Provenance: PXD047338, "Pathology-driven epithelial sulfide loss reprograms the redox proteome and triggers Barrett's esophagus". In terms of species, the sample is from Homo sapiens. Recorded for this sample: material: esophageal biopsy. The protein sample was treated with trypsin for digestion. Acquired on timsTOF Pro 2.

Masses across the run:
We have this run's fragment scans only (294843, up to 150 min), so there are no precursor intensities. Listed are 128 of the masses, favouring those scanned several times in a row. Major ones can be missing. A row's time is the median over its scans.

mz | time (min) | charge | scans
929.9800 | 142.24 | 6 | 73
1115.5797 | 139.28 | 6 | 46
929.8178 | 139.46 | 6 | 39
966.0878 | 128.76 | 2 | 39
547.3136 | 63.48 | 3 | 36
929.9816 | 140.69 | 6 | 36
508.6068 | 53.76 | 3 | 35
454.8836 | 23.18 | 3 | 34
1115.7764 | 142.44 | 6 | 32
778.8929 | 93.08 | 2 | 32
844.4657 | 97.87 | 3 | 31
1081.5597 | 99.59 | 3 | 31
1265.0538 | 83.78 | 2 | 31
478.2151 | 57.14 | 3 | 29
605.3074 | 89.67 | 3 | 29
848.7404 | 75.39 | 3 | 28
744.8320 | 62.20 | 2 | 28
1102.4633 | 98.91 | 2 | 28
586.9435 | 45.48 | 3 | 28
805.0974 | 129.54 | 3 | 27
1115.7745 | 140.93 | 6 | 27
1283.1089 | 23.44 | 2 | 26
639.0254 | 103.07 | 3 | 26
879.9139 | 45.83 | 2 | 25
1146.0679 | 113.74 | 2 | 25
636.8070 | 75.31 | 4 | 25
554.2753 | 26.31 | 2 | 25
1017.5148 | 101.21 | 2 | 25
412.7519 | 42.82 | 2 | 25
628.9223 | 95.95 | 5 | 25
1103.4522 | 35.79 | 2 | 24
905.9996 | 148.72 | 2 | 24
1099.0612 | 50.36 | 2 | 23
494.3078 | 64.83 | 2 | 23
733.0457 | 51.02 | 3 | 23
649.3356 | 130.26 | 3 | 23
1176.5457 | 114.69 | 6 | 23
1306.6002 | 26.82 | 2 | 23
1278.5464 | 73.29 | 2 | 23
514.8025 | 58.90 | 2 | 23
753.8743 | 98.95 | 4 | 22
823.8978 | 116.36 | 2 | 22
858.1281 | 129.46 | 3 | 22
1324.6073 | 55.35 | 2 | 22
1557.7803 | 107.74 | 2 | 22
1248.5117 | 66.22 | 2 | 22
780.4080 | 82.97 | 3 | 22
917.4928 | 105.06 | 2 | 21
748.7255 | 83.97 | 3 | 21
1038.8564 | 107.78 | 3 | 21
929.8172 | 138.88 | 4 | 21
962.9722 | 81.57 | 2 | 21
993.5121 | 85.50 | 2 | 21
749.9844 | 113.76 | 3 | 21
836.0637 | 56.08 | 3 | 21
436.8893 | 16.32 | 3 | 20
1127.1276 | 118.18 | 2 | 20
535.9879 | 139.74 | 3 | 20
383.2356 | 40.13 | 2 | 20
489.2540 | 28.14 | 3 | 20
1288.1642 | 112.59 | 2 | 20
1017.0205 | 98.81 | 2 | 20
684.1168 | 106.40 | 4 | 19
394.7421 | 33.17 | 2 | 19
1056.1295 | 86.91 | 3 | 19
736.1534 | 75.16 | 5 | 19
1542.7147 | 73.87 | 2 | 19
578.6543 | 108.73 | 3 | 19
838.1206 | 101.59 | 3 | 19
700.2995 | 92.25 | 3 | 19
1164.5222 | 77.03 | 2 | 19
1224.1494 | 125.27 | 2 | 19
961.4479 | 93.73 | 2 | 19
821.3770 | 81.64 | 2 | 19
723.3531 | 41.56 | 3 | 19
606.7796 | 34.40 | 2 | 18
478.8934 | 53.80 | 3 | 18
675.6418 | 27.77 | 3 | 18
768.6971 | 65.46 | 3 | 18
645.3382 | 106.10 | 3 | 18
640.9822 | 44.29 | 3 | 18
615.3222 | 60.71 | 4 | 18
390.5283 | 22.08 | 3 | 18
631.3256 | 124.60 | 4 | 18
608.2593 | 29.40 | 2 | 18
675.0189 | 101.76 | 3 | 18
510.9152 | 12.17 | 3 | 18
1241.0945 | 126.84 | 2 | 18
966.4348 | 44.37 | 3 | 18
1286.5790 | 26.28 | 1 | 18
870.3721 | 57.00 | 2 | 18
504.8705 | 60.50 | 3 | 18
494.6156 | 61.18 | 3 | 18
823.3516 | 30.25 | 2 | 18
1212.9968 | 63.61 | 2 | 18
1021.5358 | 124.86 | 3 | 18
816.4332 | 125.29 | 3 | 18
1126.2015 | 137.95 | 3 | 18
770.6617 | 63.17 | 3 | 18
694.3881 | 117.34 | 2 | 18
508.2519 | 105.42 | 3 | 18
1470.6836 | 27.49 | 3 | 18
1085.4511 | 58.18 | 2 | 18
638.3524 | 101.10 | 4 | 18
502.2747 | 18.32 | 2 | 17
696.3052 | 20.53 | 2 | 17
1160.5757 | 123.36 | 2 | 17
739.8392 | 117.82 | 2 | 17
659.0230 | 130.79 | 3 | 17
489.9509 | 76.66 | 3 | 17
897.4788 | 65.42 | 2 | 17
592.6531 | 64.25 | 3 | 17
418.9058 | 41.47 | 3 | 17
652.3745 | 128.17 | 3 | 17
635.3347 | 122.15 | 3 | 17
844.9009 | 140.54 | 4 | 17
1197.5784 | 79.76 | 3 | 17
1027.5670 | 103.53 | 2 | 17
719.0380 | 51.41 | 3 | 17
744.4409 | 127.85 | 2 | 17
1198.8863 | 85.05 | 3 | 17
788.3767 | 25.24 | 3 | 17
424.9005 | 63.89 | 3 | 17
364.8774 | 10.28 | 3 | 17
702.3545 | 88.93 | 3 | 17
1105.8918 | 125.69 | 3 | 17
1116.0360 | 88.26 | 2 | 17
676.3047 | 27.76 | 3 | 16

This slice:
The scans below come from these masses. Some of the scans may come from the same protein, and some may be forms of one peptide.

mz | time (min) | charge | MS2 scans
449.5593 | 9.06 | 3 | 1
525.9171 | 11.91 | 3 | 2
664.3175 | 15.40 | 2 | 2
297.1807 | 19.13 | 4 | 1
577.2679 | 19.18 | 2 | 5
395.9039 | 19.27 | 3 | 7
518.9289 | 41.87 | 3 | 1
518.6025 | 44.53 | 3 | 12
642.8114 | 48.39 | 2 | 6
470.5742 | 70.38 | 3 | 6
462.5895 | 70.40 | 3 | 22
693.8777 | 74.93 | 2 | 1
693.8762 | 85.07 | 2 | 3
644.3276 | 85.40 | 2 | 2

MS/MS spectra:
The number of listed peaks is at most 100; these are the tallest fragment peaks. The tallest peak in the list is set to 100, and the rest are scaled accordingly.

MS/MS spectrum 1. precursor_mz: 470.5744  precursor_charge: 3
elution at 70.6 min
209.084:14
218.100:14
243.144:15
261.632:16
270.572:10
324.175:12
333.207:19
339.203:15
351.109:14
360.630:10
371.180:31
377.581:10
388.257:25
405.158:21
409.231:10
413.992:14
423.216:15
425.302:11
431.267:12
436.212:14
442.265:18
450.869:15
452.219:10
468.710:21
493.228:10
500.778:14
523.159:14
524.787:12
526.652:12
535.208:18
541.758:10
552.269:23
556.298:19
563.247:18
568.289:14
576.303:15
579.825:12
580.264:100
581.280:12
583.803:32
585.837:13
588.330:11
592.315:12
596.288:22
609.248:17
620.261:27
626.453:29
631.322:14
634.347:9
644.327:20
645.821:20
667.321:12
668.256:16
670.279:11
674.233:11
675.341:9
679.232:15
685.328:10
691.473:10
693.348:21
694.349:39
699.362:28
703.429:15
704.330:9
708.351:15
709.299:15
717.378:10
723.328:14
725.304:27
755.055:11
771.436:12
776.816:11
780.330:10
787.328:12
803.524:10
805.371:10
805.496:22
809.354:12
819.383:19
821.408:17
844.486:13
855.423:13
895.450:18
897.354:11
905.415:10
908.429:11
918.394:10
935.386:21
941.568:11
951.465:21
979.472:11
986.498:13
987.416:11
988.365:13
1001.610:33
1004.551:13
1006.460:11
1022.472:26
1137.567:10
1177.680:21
Ion assignments:
| m/z | ion |
|---|---|
| 388.257 | y3 |
| 588.330 | y5 |
| 717.378 | y6 |
| 243.144 | b2 |
| 580.264 | b5 |
| 693.348 | b6 |
| 1022.472 | b9 |
| 568.289 | b10^2 |
| 442.265 | y4-17 |
| 699.362 | y6-18 |
| 339.203 | b3-17 |
| 563.247 | b5-17 |
| 675.341 | b6-18 |
| 805.371 | b7-17 |
| 552.269 | a5 |
Interpretation: NKLAELEEALQK, carrying an aluminium ion in place of three protons (+23.958 Da) at an undetermined site, probability 90%

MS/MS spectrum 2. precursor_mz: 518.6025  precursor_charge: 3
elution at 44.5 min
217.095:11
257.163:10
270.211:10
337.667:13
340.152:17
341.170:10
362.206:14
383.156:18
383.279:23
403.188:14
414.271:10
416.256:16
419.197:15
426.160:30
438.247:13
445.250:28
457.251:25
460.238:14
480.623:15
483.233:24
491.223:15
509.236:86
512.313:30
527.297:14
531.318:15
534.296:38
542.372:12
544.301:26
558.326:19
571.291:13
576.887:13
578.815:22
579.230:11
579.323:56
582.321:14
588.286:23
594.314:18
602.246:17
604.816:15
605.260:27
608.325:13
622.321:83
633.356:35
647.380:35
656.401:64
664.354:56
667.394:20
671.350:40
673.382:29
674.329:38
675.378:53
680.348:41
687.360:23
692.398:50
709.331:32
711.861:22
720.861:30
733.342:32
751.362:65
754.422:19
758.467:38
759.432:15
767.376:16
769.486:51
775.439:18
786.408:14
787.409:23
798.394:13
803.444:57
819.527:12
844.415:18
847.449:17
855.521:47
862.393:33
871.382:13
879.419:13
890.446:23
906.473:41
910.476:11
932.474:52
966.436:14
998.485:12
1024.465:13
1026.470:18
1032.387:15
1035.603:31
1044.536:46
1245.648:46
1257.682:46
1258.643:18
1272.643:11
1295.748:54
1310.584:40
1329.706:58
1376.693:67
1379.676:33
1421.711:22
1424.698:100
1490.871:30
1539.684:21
Ion assignments:
| m/z | ion |
|---|---|
| 362.206 | y3 |
| 509.236 | y4 |
| 622.321 | y5 |
| 751.362 | y6 |
| 879.419 | y7 |
| 720.861 | y11^2 |
| 383.279 | b3 |
| 512.313 | b4 |
| 675.378 | b5 |
| 803.444 | b6 |
| 932.474 | b7 |
| 491.223 | y4-18 |
| 558.326 | y5-64 |
| 687.360 | y6-64 |
| 733.342 | y6-18 |
| 862.393 | y7-17 |
| 1024.465 | y8-18 |
| 1310.584 | y10-17 |
| 711.861 | y11-18^2 |
| 786.408 | b6-17 |
| 588.286 | b9-17^2 |
| 647.380 | a5 |
| 775.439 | a6 |
Interpretation: LLREYQELM[+15.9949]NTK, probability 99%

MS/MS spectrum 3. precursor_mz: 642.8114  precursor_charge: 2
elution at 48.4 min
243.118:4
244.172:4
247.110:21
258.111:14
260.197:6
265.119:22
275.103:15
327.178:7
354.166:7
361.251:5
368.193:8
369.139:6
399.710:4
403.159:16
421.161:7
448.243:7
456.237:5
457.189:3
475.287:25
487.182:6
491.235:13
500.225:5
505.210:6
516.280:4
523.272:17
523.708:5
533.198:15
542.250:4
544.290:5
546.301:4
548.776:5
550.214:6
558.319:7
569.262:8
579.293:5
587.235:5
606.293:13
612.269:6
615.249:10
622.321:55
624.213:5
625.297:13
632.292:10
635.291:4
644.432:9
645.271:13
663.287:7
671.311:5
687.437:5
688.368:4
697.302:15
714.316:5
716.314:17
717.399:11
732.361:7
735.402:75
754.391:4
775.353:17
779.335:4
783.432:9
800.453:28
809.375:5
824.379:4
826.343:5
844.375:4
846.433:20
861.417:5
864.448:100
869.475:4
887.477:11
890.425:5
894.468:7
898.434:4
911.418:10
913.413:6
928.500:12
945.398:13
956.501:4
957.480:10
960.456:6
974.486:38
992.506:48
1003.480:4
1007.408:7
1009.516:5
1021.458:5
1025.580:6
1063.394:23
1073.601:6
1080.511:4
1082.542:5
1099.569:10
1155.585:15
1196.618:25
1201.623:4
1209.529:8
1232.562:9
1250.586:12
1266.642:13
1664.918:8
Ion assignments:
| m/z | ion |
|---|---|
| 260.197 | y2 |
| 475.287 | y4 |
| 622.321 | y5 |
| 735.402 | y6 |
| 864.448 | y7 |
| 992.506 | y8 |
| 550.214 | b4 |
| 717.399 | y6-18 |
| 800.453 | y7-64 |
| 846.433 | y7-18 |
| 974.486 | y8-18 |
| 275.103 | b2-18 |
| 403.159 | b3-18 |
| 1007.408 | b8-18 |
| 265.119 | a2 |
Interpretation: EYQELM[+15.9949]NTKL, probability 99%

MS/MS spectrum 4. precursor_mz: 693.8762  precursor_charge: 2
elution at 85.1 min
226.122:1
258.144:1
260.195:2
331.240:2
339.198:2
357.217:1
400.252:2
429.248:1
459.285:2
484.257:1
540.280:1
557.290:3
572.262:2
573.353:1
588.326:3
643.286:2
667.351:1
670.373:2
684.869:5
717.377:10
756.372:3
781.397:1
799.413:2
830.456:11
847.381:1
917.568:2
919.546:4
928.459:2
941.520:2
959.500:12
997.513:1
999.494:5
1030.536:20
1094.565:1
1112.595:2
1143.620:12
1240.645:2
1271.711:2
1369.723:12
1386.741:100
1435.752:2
Compared with scan 1, this peptide measures about 22.96 Da lighter. Shared peaks include scan 1's y5 and y6. Moved by the same mass: scan 1's b5 to 557.290, b6 to 670.373, b9 to 999.494.
Ion assignments:
| m/z | ion |
|---|---|
| 459.285 | y4 |
| 588.326 | y5 |
| 717.377 | y6 |
| 830.456 | y7 |
| 959.500 | y8 |
| 1030.536 | y9 |
| 1143.620 | y10 |
| 1271.711 | y11 |
| 357.217 | b3 |
| 557.290 | b5 |
| 670.373 | b6 |
| 799.413 | b7 |
| 928.459 | b8 |
| 999.494 | b9 |
| 1240.645 | b11 |
| 258.144 | y2-17 |
| 339.198 | b3-18 |
| 781.397 | b7-18 |
| 1094.565 | b10-18 |
| 684.869 | precursor-18^2 |
| 1386.741 | precursor |
Interpretation: N[+0.9840]KLAELEEALQK, probability 99%

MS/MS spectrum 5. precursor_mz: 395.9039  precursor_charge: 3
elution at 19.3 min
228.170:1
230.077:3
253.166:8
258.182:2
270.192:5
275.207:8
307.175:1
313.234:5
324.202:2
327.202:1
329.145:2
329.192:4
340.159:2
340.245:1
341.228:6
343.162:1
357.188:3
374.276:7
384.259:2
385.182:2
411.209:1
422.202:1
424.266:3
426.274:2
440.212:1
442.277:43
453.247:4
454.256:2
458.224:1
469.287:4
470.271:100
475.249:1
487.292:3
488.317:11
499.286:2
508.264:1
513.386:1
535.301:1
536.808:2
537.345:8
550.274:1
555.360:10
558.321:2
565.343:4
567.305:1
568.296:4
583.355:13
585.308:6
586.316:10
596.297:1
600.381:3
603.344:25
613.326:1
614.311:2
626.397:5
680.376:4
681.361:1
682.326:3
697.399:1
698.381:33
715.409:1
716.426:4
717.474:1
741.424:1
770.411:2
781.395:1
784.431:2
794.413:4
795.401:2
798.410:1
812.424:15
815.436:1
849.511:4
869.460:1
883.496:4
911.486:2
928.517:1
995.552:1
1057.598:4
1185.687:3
Ion assignments:
| m/z | ion |
|---|---|
| 275.207 | y2 |
| 374.276 | y3 |
| 488.317 | y4 |
| 603.344 | y5 |
| 716.426 | y6 |
| 536.808 | y9^2 |
| 270.192 | b2 |
| 341.228 | b3 |
| 470.271 | b4 |
| 583.355 | b5 |
| 698.381 | b6 |
| 812.424 | b7 |
| 911.486 | b8 |
| 258.182 | y2-17 |
| 586.316 | y5-17 |
| 253.166 | b2-17 |
| 324.202 | b3-17 |
| 453.247 | b4-17 |
| 565.343 | b5-18 |
| 680.376 | b6-18 |
| 681.361 | b6-17 |
| 794.413 | b7-18 |
| 795.401 | b7-17 |
| 313.234 | a3 |
| 442.277 | a4 |
| 555.360 | a5 |
| 784.431 | a7 |
| 883.496 | a8 |
| 1185.687 | precursor |
| 228.170 | internal-VK |
| 230.077 | internal-DN |
| 329.145 | internal-DNV |
| 343.162 | internal-IDN |
| 357.188 | internal-RAE |
Interpretation: LRAEIDNVKK, probability 99%

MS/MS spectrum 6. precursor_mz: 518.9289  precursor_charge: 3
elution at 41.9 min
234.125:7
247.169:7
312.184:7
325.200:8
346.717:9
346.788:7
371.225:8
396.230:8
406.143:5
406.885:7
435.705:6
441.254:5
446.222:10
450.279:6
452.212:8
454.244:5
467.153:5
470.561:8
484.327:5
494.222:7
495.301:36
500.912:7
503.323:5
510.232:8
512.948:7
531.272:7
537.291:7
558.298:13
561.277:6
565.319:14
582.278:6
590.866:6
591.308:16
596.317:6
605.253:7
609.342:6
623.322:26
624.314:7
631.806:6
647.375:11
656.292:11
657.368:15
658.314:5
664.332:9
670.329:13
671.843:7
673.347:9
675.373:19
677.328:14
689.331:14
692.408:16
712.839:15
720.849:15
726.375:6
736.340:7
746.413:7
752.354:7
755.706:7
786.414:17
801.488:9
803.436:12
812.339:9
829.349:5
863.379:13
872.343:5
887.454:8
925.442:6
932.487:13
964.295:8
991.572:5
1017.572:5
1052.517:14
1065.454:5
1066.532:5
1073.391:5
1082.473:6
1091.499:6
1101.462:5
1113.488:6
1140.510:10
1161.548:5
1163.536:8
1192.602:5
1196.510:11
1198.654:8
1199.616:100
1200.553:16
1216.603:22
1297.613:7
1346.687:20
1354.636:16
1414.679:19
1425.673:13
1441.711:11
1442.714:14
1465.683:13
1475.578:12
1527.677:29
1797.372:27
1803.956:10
Compared with scan 2, this peptide measures about 0.98 Da heavier. Recurring here: scan 2's b5, b6 and b7. Moved by the same mass: that scan's y6 to 752.354.
Ion assignments:
| m/z | ion |
|---|---|
| 510.232 | y4 |
| 752.354 | y6 |
| 1441.711 | y11 |
| 675.373 | b5 |
| 803.436 | b6 |
| 932.487 | b7 |
| 1192.602 | b9 |
| 863.379 | y7-17 |
| 656.292 | y10-17^2 |
| 712.839 | y11-17^2 |
| 495.301 | b4-17 |
| 657.368 | b5-18 |
| 786.414 | b6-17 |
| 1442.714 | y11+i |
Interpretation: LLREYQELM[+15.9949]N[+0.9840]TK, probability 75%

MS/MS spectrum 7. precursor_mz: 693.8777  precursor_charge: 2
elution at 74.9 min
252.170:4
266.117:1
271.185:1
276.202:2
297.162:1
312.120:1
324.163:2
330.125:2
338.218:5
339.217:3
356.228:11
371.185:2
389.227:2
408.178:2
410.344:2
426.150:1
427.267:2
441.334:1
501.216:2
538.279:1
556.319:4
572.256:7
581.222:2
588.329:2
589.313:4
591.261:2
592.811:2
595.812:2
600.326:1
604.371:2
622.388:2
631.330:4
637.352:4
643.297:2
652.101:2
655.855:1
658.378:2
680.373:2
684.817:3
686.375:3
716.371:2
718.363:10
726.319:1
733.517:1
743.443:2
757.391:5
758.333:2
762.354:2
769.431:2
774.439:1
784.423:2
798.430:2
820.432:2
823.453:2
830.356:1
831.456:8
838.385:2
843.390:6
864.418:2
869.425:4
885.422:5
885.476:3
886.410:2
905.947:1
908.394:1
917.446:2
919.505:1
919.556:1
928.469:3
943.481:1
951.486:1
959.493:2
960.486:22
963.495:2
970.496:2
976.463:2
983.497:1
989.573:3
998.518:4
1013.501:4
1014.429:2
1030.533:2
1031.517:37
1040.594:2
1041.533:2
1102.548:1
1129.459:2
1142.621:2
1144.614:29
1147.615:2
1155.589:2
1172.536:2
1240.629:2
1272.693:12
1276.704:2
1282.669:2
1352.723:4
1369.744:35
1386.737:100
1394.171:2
Ion assignments:
| m/z | ion |
|---|---|
| 589.313 | y5 |
| 718.363 | y6 |
| 831.456 | y7 |
| 960.486 | y8 |
| 1031.517 | y9 |
| 1144.614 | y10 |
| 1272.693 | y11 |
| 356.228 | b3 |
| 427.267 | b4 |
| 556.319 | b5 |
| 798.430 | b7 |
| 998.518 | b9 |
| 1240.629 | b11 |
| 1013.501 | y9-18 |
| 338.218 | b3-18 |
| 1386.737 | precursor |
| 501.216 | internal-ELEE |
Interpretation: NKLAELEEALQ[+0.9840]K, probability 98%

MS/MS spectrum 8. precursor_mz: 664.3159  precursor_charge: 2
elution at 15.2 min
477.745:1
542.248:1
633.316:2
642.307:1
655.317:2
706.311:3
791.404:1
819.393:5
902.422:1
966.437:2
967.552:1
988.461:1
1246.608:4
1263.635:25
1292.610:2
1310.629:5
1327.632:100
Ion assignments:
| m/z | ion |
|---|---|
| 706.311 | b5 |
| 819.393 | b6 |
| 966.437 | b7 |
| 791.404 | a6 |
| 655.317 | precursor-18^2 |
| 1327.632 | precursor |
Interpretation: REYQELM[+15.9949]NTK, probability 75%

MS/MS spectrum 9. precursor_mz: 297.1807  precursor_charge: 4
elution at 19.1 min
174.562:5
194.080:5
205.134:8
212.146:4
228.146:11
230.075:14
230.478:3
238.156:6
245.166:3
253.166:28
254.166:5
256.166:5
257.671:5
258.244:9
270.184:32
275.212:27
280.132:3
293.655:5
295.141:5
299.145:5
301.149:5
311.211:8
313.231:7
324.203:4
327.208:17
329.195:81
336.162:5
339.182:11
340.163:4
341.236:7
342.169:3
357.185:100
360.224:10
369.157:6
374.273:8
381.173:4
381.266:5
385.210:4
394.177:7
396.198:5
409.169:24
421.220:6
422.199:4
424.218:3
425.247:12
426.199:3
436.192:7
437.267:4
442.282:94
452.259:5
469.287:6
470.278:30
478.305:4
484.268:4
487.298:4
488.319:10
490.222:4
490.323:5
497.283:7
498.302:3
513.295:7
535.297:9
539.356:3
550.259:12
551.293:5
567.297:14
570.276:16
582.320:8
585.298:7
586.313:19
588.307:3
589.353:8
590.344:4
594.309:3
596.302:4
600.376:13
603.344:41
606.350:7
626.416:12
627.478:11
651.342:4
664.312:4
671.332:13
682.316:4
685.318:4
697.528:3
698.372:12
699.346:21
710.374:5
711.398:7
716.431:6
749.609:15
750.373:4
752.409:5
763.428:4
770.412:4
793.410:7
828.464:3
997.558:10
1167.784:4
The same neutral mass as scan 5, at another charge and at about the same time. Recurring here: scan 5's b3, b4, b6, y2, y3, y4, y5 and y6.
Ion assignments:
| m/z | ion |
|---|---|
| 275.212 | y2 |
| 374.273 | y3 |
| 488.319 | y4 |
| 603.344 | y5 |
| 716.431 | y6 |
| 341.236 | b3 |
| 470.278 | b4 |
| 698.372 | b6 |
| 586.313 | y5-17 |
| 253.166 | b2-17 |
| 324.203 | b3-17 |
| 452.259 | b4-18 |
| 313.231 | a3 |
Interpretation: LRAEIDNVKK, probability 99%

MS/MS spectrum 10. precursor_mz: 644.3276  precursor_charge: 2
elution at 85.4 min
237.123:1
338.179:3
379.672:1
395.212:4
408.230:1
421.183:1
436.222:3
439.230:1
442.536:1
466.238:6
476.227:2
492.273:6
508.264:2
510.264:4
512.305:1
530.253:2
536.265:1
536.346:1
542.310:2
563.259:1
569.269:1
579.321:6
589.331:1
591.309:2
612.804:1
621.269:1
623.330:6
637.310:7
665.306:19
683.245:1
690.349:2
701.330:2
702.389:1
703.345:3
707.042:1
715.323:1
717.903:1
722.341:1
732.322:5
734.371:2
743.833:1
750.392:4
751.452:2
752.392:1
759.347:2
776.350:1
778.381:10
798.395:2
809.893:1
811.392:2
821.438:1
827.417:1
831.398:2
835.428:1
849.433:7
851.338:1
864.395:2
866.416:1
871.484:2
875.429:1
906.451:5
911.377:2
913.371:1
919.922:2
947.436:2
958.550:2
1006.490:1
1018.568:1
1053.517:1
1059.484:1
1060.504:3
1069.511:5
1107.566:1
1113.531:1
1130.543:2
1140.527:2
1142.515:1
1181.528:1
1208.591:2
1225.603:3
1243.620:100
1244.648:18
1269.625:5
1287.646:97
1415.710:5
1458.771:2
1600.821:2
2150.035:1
Ion assignments:
| m/z | ion |
|---|---|
| 338.179 | y2 |
| 439.230 | y3 |
| 510.264 | y4 |
| 776.350 | y6 |
| 875.429 | y7 |
| 512.305 | b5 |
| 665.306 | b6 |
| 778.381 | b7 |
| 849.433 | b8 |
| 1113.531 | b10 |
| 379.672 | y6-18^2 |
| 637.310 | a6 |
| 750.392 | a7 |
| 1287.646 | precursor |
Interpretation: LALDVEIATYR + an aluminium ion in place of three protons (+23.958 Da) (site open), probability 40%

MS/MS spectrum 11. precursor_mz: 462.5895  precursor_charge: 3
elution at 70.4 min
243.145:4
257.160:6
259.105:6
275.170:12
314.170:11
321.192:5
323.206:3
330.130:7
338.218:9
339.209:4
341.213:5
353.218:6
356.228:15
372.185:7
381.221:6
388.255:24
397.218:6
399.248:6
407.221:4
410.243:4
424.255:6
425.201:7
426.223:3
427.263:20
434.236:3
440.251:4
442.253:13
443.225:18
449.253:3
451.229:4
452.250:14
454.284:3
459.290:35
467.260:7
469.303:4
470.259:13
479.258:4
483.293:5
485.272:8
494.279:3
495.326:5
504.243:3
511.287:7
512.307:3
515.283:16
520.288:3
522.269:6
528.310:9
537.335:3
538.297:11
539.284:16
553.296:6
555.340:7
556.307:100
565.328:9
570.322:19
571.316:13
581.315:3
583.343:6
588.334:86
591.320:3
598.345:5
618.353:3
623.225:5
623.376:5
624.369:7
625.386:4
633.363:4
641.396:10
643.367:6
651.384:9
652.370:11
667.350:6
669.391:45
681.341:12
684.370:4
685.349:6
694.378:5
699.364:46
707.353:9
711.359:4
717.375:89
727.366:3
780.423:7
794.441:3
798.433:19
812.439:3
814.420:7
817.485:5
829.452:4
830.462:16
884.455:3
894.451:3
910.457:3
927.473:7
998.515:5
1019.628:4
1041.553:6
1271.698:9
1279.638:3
Compared with scan 4, this peptide measures about 0.99 Da lighter. The peaks in common include that scan's y4, y5, y6 and y7. Moved by the same mass: scan 4's b3 to 356.228, b5 to 556.307, b6 to 669.391, b7 to 798.433, b8 to 927.473.
Ion assignments:
| m/z | ion |
|---|---|
| 275.170 | y2 |
| 388.255 | y3 |
| 459.290 | y4 |
| 588.334 | y5 |
| 717.375 | y6 |
| 830.462 | y7 |
| 243.145 | b2 |
| 356.228 | b3 |
| 427.263 | b4 |
| 556.307 | b5 |
| 669.391 | b6 |
| 798.433 | b7 |
| 927.473 | b8 |
| 998.515 | b9 |
| 257.160 | y2-18 |
| 570.322 | y5-18 |
| 699.364 | y6-18 |
| 812.439 | y7-18 |
| 407.221 | y7-17^2 |
| 338.218 | b3-18 |
| 410.243 | b4-17 |
| 538.297 | b5-18 |
| 539.284 | b5-17 |
| 651.384 | b6-18 |
| 652.370 | b6-17 |
| 780.423 | b7-18 |
| 910.457 | b8-17 |
| 528.310 | a5 |
| 641.396 | a6 |
| 314.170 | internal-LAE |
| 330.130 | internal-EEA |
Interpretation: NKLAELEEALQK, probability 99%

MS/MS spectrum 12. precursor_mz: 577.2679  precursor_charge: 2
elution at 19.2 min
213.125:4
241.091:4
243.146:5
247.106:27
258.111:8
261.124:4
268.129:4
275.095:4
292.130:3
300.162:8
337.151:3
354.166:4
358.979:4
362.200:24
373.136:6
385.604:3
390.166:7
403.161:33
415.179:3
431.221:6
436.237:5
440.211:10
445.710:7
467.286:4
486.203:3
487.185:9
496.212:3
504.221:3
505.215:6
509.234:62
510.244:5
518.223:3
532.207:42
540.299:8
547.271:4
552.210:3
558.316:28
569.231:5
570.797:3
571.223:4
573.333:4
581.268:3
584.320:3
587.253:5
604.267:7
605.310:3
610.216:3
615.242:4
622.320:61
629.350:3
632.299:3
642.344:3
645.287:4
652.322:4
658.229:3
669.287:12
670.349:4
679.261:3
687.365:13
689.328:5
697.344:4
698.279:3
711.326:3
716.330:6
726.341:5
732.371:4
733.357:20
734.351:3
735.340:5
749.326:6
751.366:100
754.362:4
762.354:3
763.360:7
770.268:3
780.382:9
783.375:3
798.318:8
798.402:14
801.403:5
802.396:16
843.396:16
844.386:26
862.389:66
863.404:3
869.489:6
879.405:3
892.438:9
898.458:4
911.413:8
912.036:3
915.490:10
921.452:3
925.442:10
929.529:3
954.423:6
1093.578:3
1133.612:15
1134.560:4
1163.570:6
Ion assignments:
| m/z | ion |
|---|---|
| 362.200 | y3 |
| 509.234 | y4 |
| 622.320 | y5 |
| 751.366 | y6 |
| 440.211 | y7^2 |
| 403.161 | b3 |
| 532.207 | b4 |
| 645.287 | b5 |
| 687.365 | y6-64 |
| 733.357 | y6-18 |
| 734.351 | y6-17 |
| 862.389 | y7-17 |
| 247.106 | a2 |
| 261.124 | internal-LM[+15.9949] |
| 292.130 | internal-YQ |
| 390.166 | internal-ELM[+15.9949] |
| 518.223 | internal-QELM[+15.9949] |
Interpretation: [-18.0106]-EYQELM[+15.9949]NTK, probability 40%

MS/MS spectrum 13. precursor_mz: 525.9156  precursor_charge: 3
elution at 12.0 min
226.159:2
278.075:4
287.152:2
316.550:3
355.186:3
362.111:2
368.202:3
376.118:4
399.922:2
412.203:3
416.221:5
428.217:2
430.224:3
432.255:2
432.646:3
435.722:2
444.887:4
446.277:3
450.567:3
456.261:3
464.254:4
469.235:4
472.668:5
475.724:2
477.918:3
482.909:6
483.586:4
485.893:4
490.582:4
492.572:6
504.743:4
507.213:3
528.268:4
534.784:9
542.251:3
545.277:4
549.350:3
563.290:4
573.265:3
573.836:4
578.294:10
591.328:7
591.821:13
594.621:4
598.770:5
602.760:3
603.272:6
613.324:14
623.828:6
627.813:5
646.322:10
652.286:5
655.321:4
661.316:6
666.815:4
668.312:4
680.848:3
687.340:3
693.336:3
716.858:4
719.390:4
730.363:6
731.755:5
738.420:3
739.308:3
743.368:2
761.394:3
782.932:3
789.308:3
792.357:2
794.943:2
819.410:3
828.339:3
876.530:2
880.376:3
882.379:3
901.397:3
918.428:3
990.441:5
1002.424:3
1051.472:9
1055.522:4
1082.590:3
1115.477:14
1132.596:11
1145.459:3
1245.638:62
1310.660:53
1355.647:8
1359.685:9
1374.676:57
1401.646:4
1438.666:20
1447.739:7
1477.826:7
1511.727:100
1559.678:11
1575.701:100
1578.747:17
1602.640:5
Ion assignments:
| m/z | ion |
|---|---|
| 563.290 | y4 |
| 719.390 | y5 |
| 598.770 | y9^2 |
| 655.321 | y10^2 |
| 1438.666 | y11 |
| 507.213 | b8^2 |
| 1401.646 | b11 |
| 545.277 | y4-18 |
| 646.322 | y10-18^2 |
Interpretation: HEISEM[+15.9949]NRM[+15.9949]IQR, probability 90%

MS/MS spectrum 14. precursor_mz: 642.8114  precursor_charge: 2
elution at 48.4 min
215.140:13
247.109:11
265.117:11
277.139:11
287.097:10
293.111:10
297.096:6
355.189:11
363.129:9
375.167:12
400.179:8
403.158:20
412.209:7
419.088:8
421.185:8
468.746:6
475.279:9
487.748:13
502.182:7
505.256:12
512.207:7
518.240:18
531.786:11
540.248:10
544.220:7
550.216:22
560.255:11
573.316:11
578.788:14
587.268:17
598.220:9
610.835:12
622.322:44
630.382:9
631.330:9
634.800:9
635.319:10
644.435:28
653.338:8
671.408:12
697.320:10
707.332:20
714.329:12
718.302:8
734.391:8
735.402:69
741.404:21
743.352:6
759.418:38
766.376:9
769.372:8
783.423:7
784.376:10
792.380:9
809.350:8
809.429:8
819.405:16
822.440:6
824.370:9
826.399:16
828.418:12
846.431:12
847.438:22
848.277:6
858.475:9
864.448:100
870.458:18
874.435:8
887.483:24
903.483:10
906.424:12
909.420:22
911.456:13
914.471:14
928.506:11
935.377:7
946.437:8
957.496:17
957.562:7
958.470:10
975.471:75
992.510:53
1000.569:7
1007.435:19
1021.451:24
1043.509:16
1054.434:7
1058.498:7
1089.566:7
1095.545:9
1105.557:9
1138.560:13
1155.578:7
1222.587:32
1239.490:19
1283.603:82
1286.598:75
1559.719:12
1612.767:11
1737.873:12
Same precursor as scan 3 and at about the same time. The peaks in common include scan 3's b4, y4, y5, y6, y7 and y8.
Ion assignments:
| m/z | ion |
|---|---|
| 475.279 | y4 |
| 622.322 | y5 |
| 735.402 | y6 |
| 864.448 | y7 |
| 992.510 | y8 |
| 1155.578 | y9 |
| 293.111 | b2 |
| 550.216 | b4 |
| 671.408 | y6-64 |
| 846.431 | y7-18 |
| 847.438 | y7-17 |
| 928.506 | y8-64 |
| 975.471 | y8-17 |
| 487.748 | y8-18^2 |
| 1138.560 | y9-17 |
| 403.158 | b3-18 |
| 265.117 | a2 |
| 375.167 | internal-LM[+15.9949]N |
Interpretation: EYQELM[+15.9949]NTKL, probability 99%

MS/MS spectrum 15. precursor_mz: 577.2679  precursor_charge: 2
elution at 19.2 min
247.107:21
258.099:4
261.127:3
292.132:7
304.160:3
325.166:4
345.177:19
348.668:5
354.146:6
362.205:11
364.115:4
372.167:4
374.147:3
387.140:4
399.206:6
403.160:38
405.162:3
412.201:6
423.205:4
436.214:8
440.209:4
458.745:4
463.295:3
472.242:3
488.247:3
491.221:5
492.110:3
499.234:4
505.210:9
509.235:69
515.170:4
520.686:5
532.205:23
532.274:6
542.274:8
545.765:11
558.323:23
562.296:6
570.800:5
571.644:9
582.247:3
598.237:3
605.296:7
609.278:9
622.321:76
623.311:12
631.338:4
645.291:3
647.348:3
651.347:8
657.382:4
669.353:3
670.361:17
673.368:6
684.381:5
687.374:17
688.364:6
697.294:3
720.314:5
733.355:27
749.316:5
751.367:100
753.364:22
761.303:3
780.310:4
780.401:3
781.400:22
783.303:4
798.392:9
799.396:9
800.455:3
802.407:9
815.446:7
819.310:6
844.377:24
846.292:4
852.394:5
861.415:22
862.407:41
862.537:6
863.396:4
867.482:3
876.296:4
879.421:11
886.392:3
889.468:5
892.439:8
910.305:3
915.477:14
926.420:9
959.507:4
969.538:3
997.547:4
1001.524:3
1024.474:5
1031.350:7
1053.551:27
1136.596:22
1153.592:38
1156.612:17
Relative to scan 2, this peptide measures about 400.26 Da lighter. Recurring here: scan 2's y3, y4, y5, y6 and y7. Shifted by that mass: scan 2's b7 to 532.205 (b4 here).
Ion assignments:
| m/z | ion |
|---|---|
| 362.205 | y3 |
| 509.235 | y4 |
| 622.321 | y5 |
| 751.367 | y6 |
| 879.421 | y7 |
| 440.209 | y7^2 |
| 403.160 | b3 |
| 532.205 | b4 |
| 645.291 | b5 |
| 345.177 | y3-17 |
| 491.221 | y4-18 |
| 558.323 | y5-64 |
| 605.296 | y5-17 |
| 733.355 | y6-18 |
| 861.415 | y7-18 |
| 862.407 | y7-17 |
| 1024.474 | y8-18 |
| 515.170 | b4-17 |
| 247.107 | a2 |
| 261.127 | internal-LM[+15.9949] |
Interpretation: [-18.0106]-EYQELM[+15.9949]NTK, probability 55%

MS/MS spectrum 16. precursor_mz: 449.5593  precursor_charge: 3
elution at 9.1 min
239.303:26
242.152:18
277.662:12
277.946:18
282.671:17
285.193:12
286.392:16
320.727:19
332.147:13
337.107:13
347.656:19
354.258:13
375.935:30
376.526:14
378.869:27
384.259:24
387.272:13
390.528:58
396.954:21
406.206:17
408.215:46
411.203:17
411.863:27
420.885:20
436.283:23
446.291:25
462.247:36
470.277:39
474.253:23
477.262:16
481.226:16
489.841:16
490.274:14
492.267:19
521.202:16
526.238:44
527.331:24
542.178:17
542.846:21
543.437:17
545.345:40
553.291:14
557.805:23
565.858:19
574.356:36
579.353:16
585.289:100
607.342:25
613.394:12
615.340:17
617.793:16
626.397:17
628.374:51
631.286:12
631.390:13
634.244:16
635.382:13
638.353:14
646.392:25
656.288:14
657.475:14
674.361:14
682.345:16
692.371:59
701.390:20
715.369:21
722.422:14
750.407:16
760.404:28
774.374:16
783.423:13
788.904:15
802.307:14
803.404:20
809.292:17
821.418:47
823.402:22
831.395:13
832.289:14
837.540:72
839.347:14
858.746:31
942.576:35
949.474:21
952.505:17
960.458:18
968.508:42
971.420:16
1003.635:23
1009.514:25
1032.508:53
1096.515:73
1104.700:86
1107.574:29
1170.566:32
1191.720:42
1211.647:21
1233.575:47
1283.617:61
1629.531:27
Ion assignments:
| m/z | ion |
|---|---|
| 545.345 | y4 |
| 692.371 | y5 |
| 821.418 | y6 |
| 949.474 | y7 |
| 1096.515 | y8 |
| 1233.575 | y9 |
| 411.863 | y9^3 |
| 526.238 | b4 |
| 802.307 | b6 |
| 527.331 | y4-18 |
| 628.374 | y5-64 |
| 674.361 | y5-18 |
| 803.404 | y6-18 |
| 1032.508 | y8-64 |
| 462.247 | b4-64 |
Interpretation: IHM[+15.9949]QEM[+15.9949]ELKR, probability 99%

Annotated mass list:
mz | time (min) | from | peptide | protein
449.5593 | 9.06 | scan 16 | IHM[+15.9949]QEM[+15.9949]ELKR | REPS1
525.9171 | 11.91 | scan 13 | HEISEM[+15.9949]NRM[+15.9949]IQR | KRT5 (or a close relative), a contaminant
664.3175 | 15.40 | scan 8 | REYQELM[+15.9949]NTK (uncertain) | KRT5 (or a close relative), a contaminant, if the peptide is right
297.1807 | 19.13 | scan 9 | LRAEIDNVKK | KRT5 (or a close relative), a contaminant
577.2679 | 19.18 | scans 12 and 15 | [-18.0106]-EYQELM[+15.9949]NTK (uncertain) | KRT5 (or a close relative), a contaminant, if the peptide is right
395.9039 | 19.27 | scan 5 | LRAEIDNVKK | KRT5 (or a close relative), a contaminant
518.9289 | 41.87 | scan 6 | LLREYQELM[+15.9949]N[+0.9840]TK (uncertain) | KRT5 (or a close relative), a contaminant, if the peptide is right
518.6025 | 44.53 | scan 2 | LLREYQELM[+15.9949]NTK | KRT5 (or a close relative), a contaminant
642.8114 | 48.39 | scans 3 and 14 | EYQELM[+15.9949]NTKL | KRT5 (or a close relative), a contaminant
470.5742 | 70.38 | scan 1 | NKLAELEEALQK with an aluminium ion in place of three protons (+23.958 Da); the site is not settled | KRT5 (or a close relative), a contaminant
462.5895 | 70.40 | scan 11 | NKLAELEEALQK | KRT5 (or a close relative), a contaminant
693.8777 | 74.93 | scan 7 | NKLAELEEALQ[+0.9840]K | KRT5 (or a close relative), a contaminant
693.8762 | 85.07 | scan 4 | N[+0.9840]KLAELEEALQK | KRT5 (or a close relative), a contaminant
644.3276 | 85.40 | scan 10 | LALDVEIATYR and an aluminium ion in place of three protons (+23.958 Da), position not fixed by the fragments (only a guess) | KRT5 (or a close relative), a contaminant, if the peptide is right

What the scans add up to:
- Scans 1, 2, 3, 4, 5, 7, 9, 11, 13 and 14: 5 peptides of Keratin, type II cytoskeletal 5 (KRT5, P13647), a common contaminant. These scans cover residues 384-405, 430-441 and 449-461 of its 590 residues. Scans 6, 8, 10, 12 and 15 may belong here too.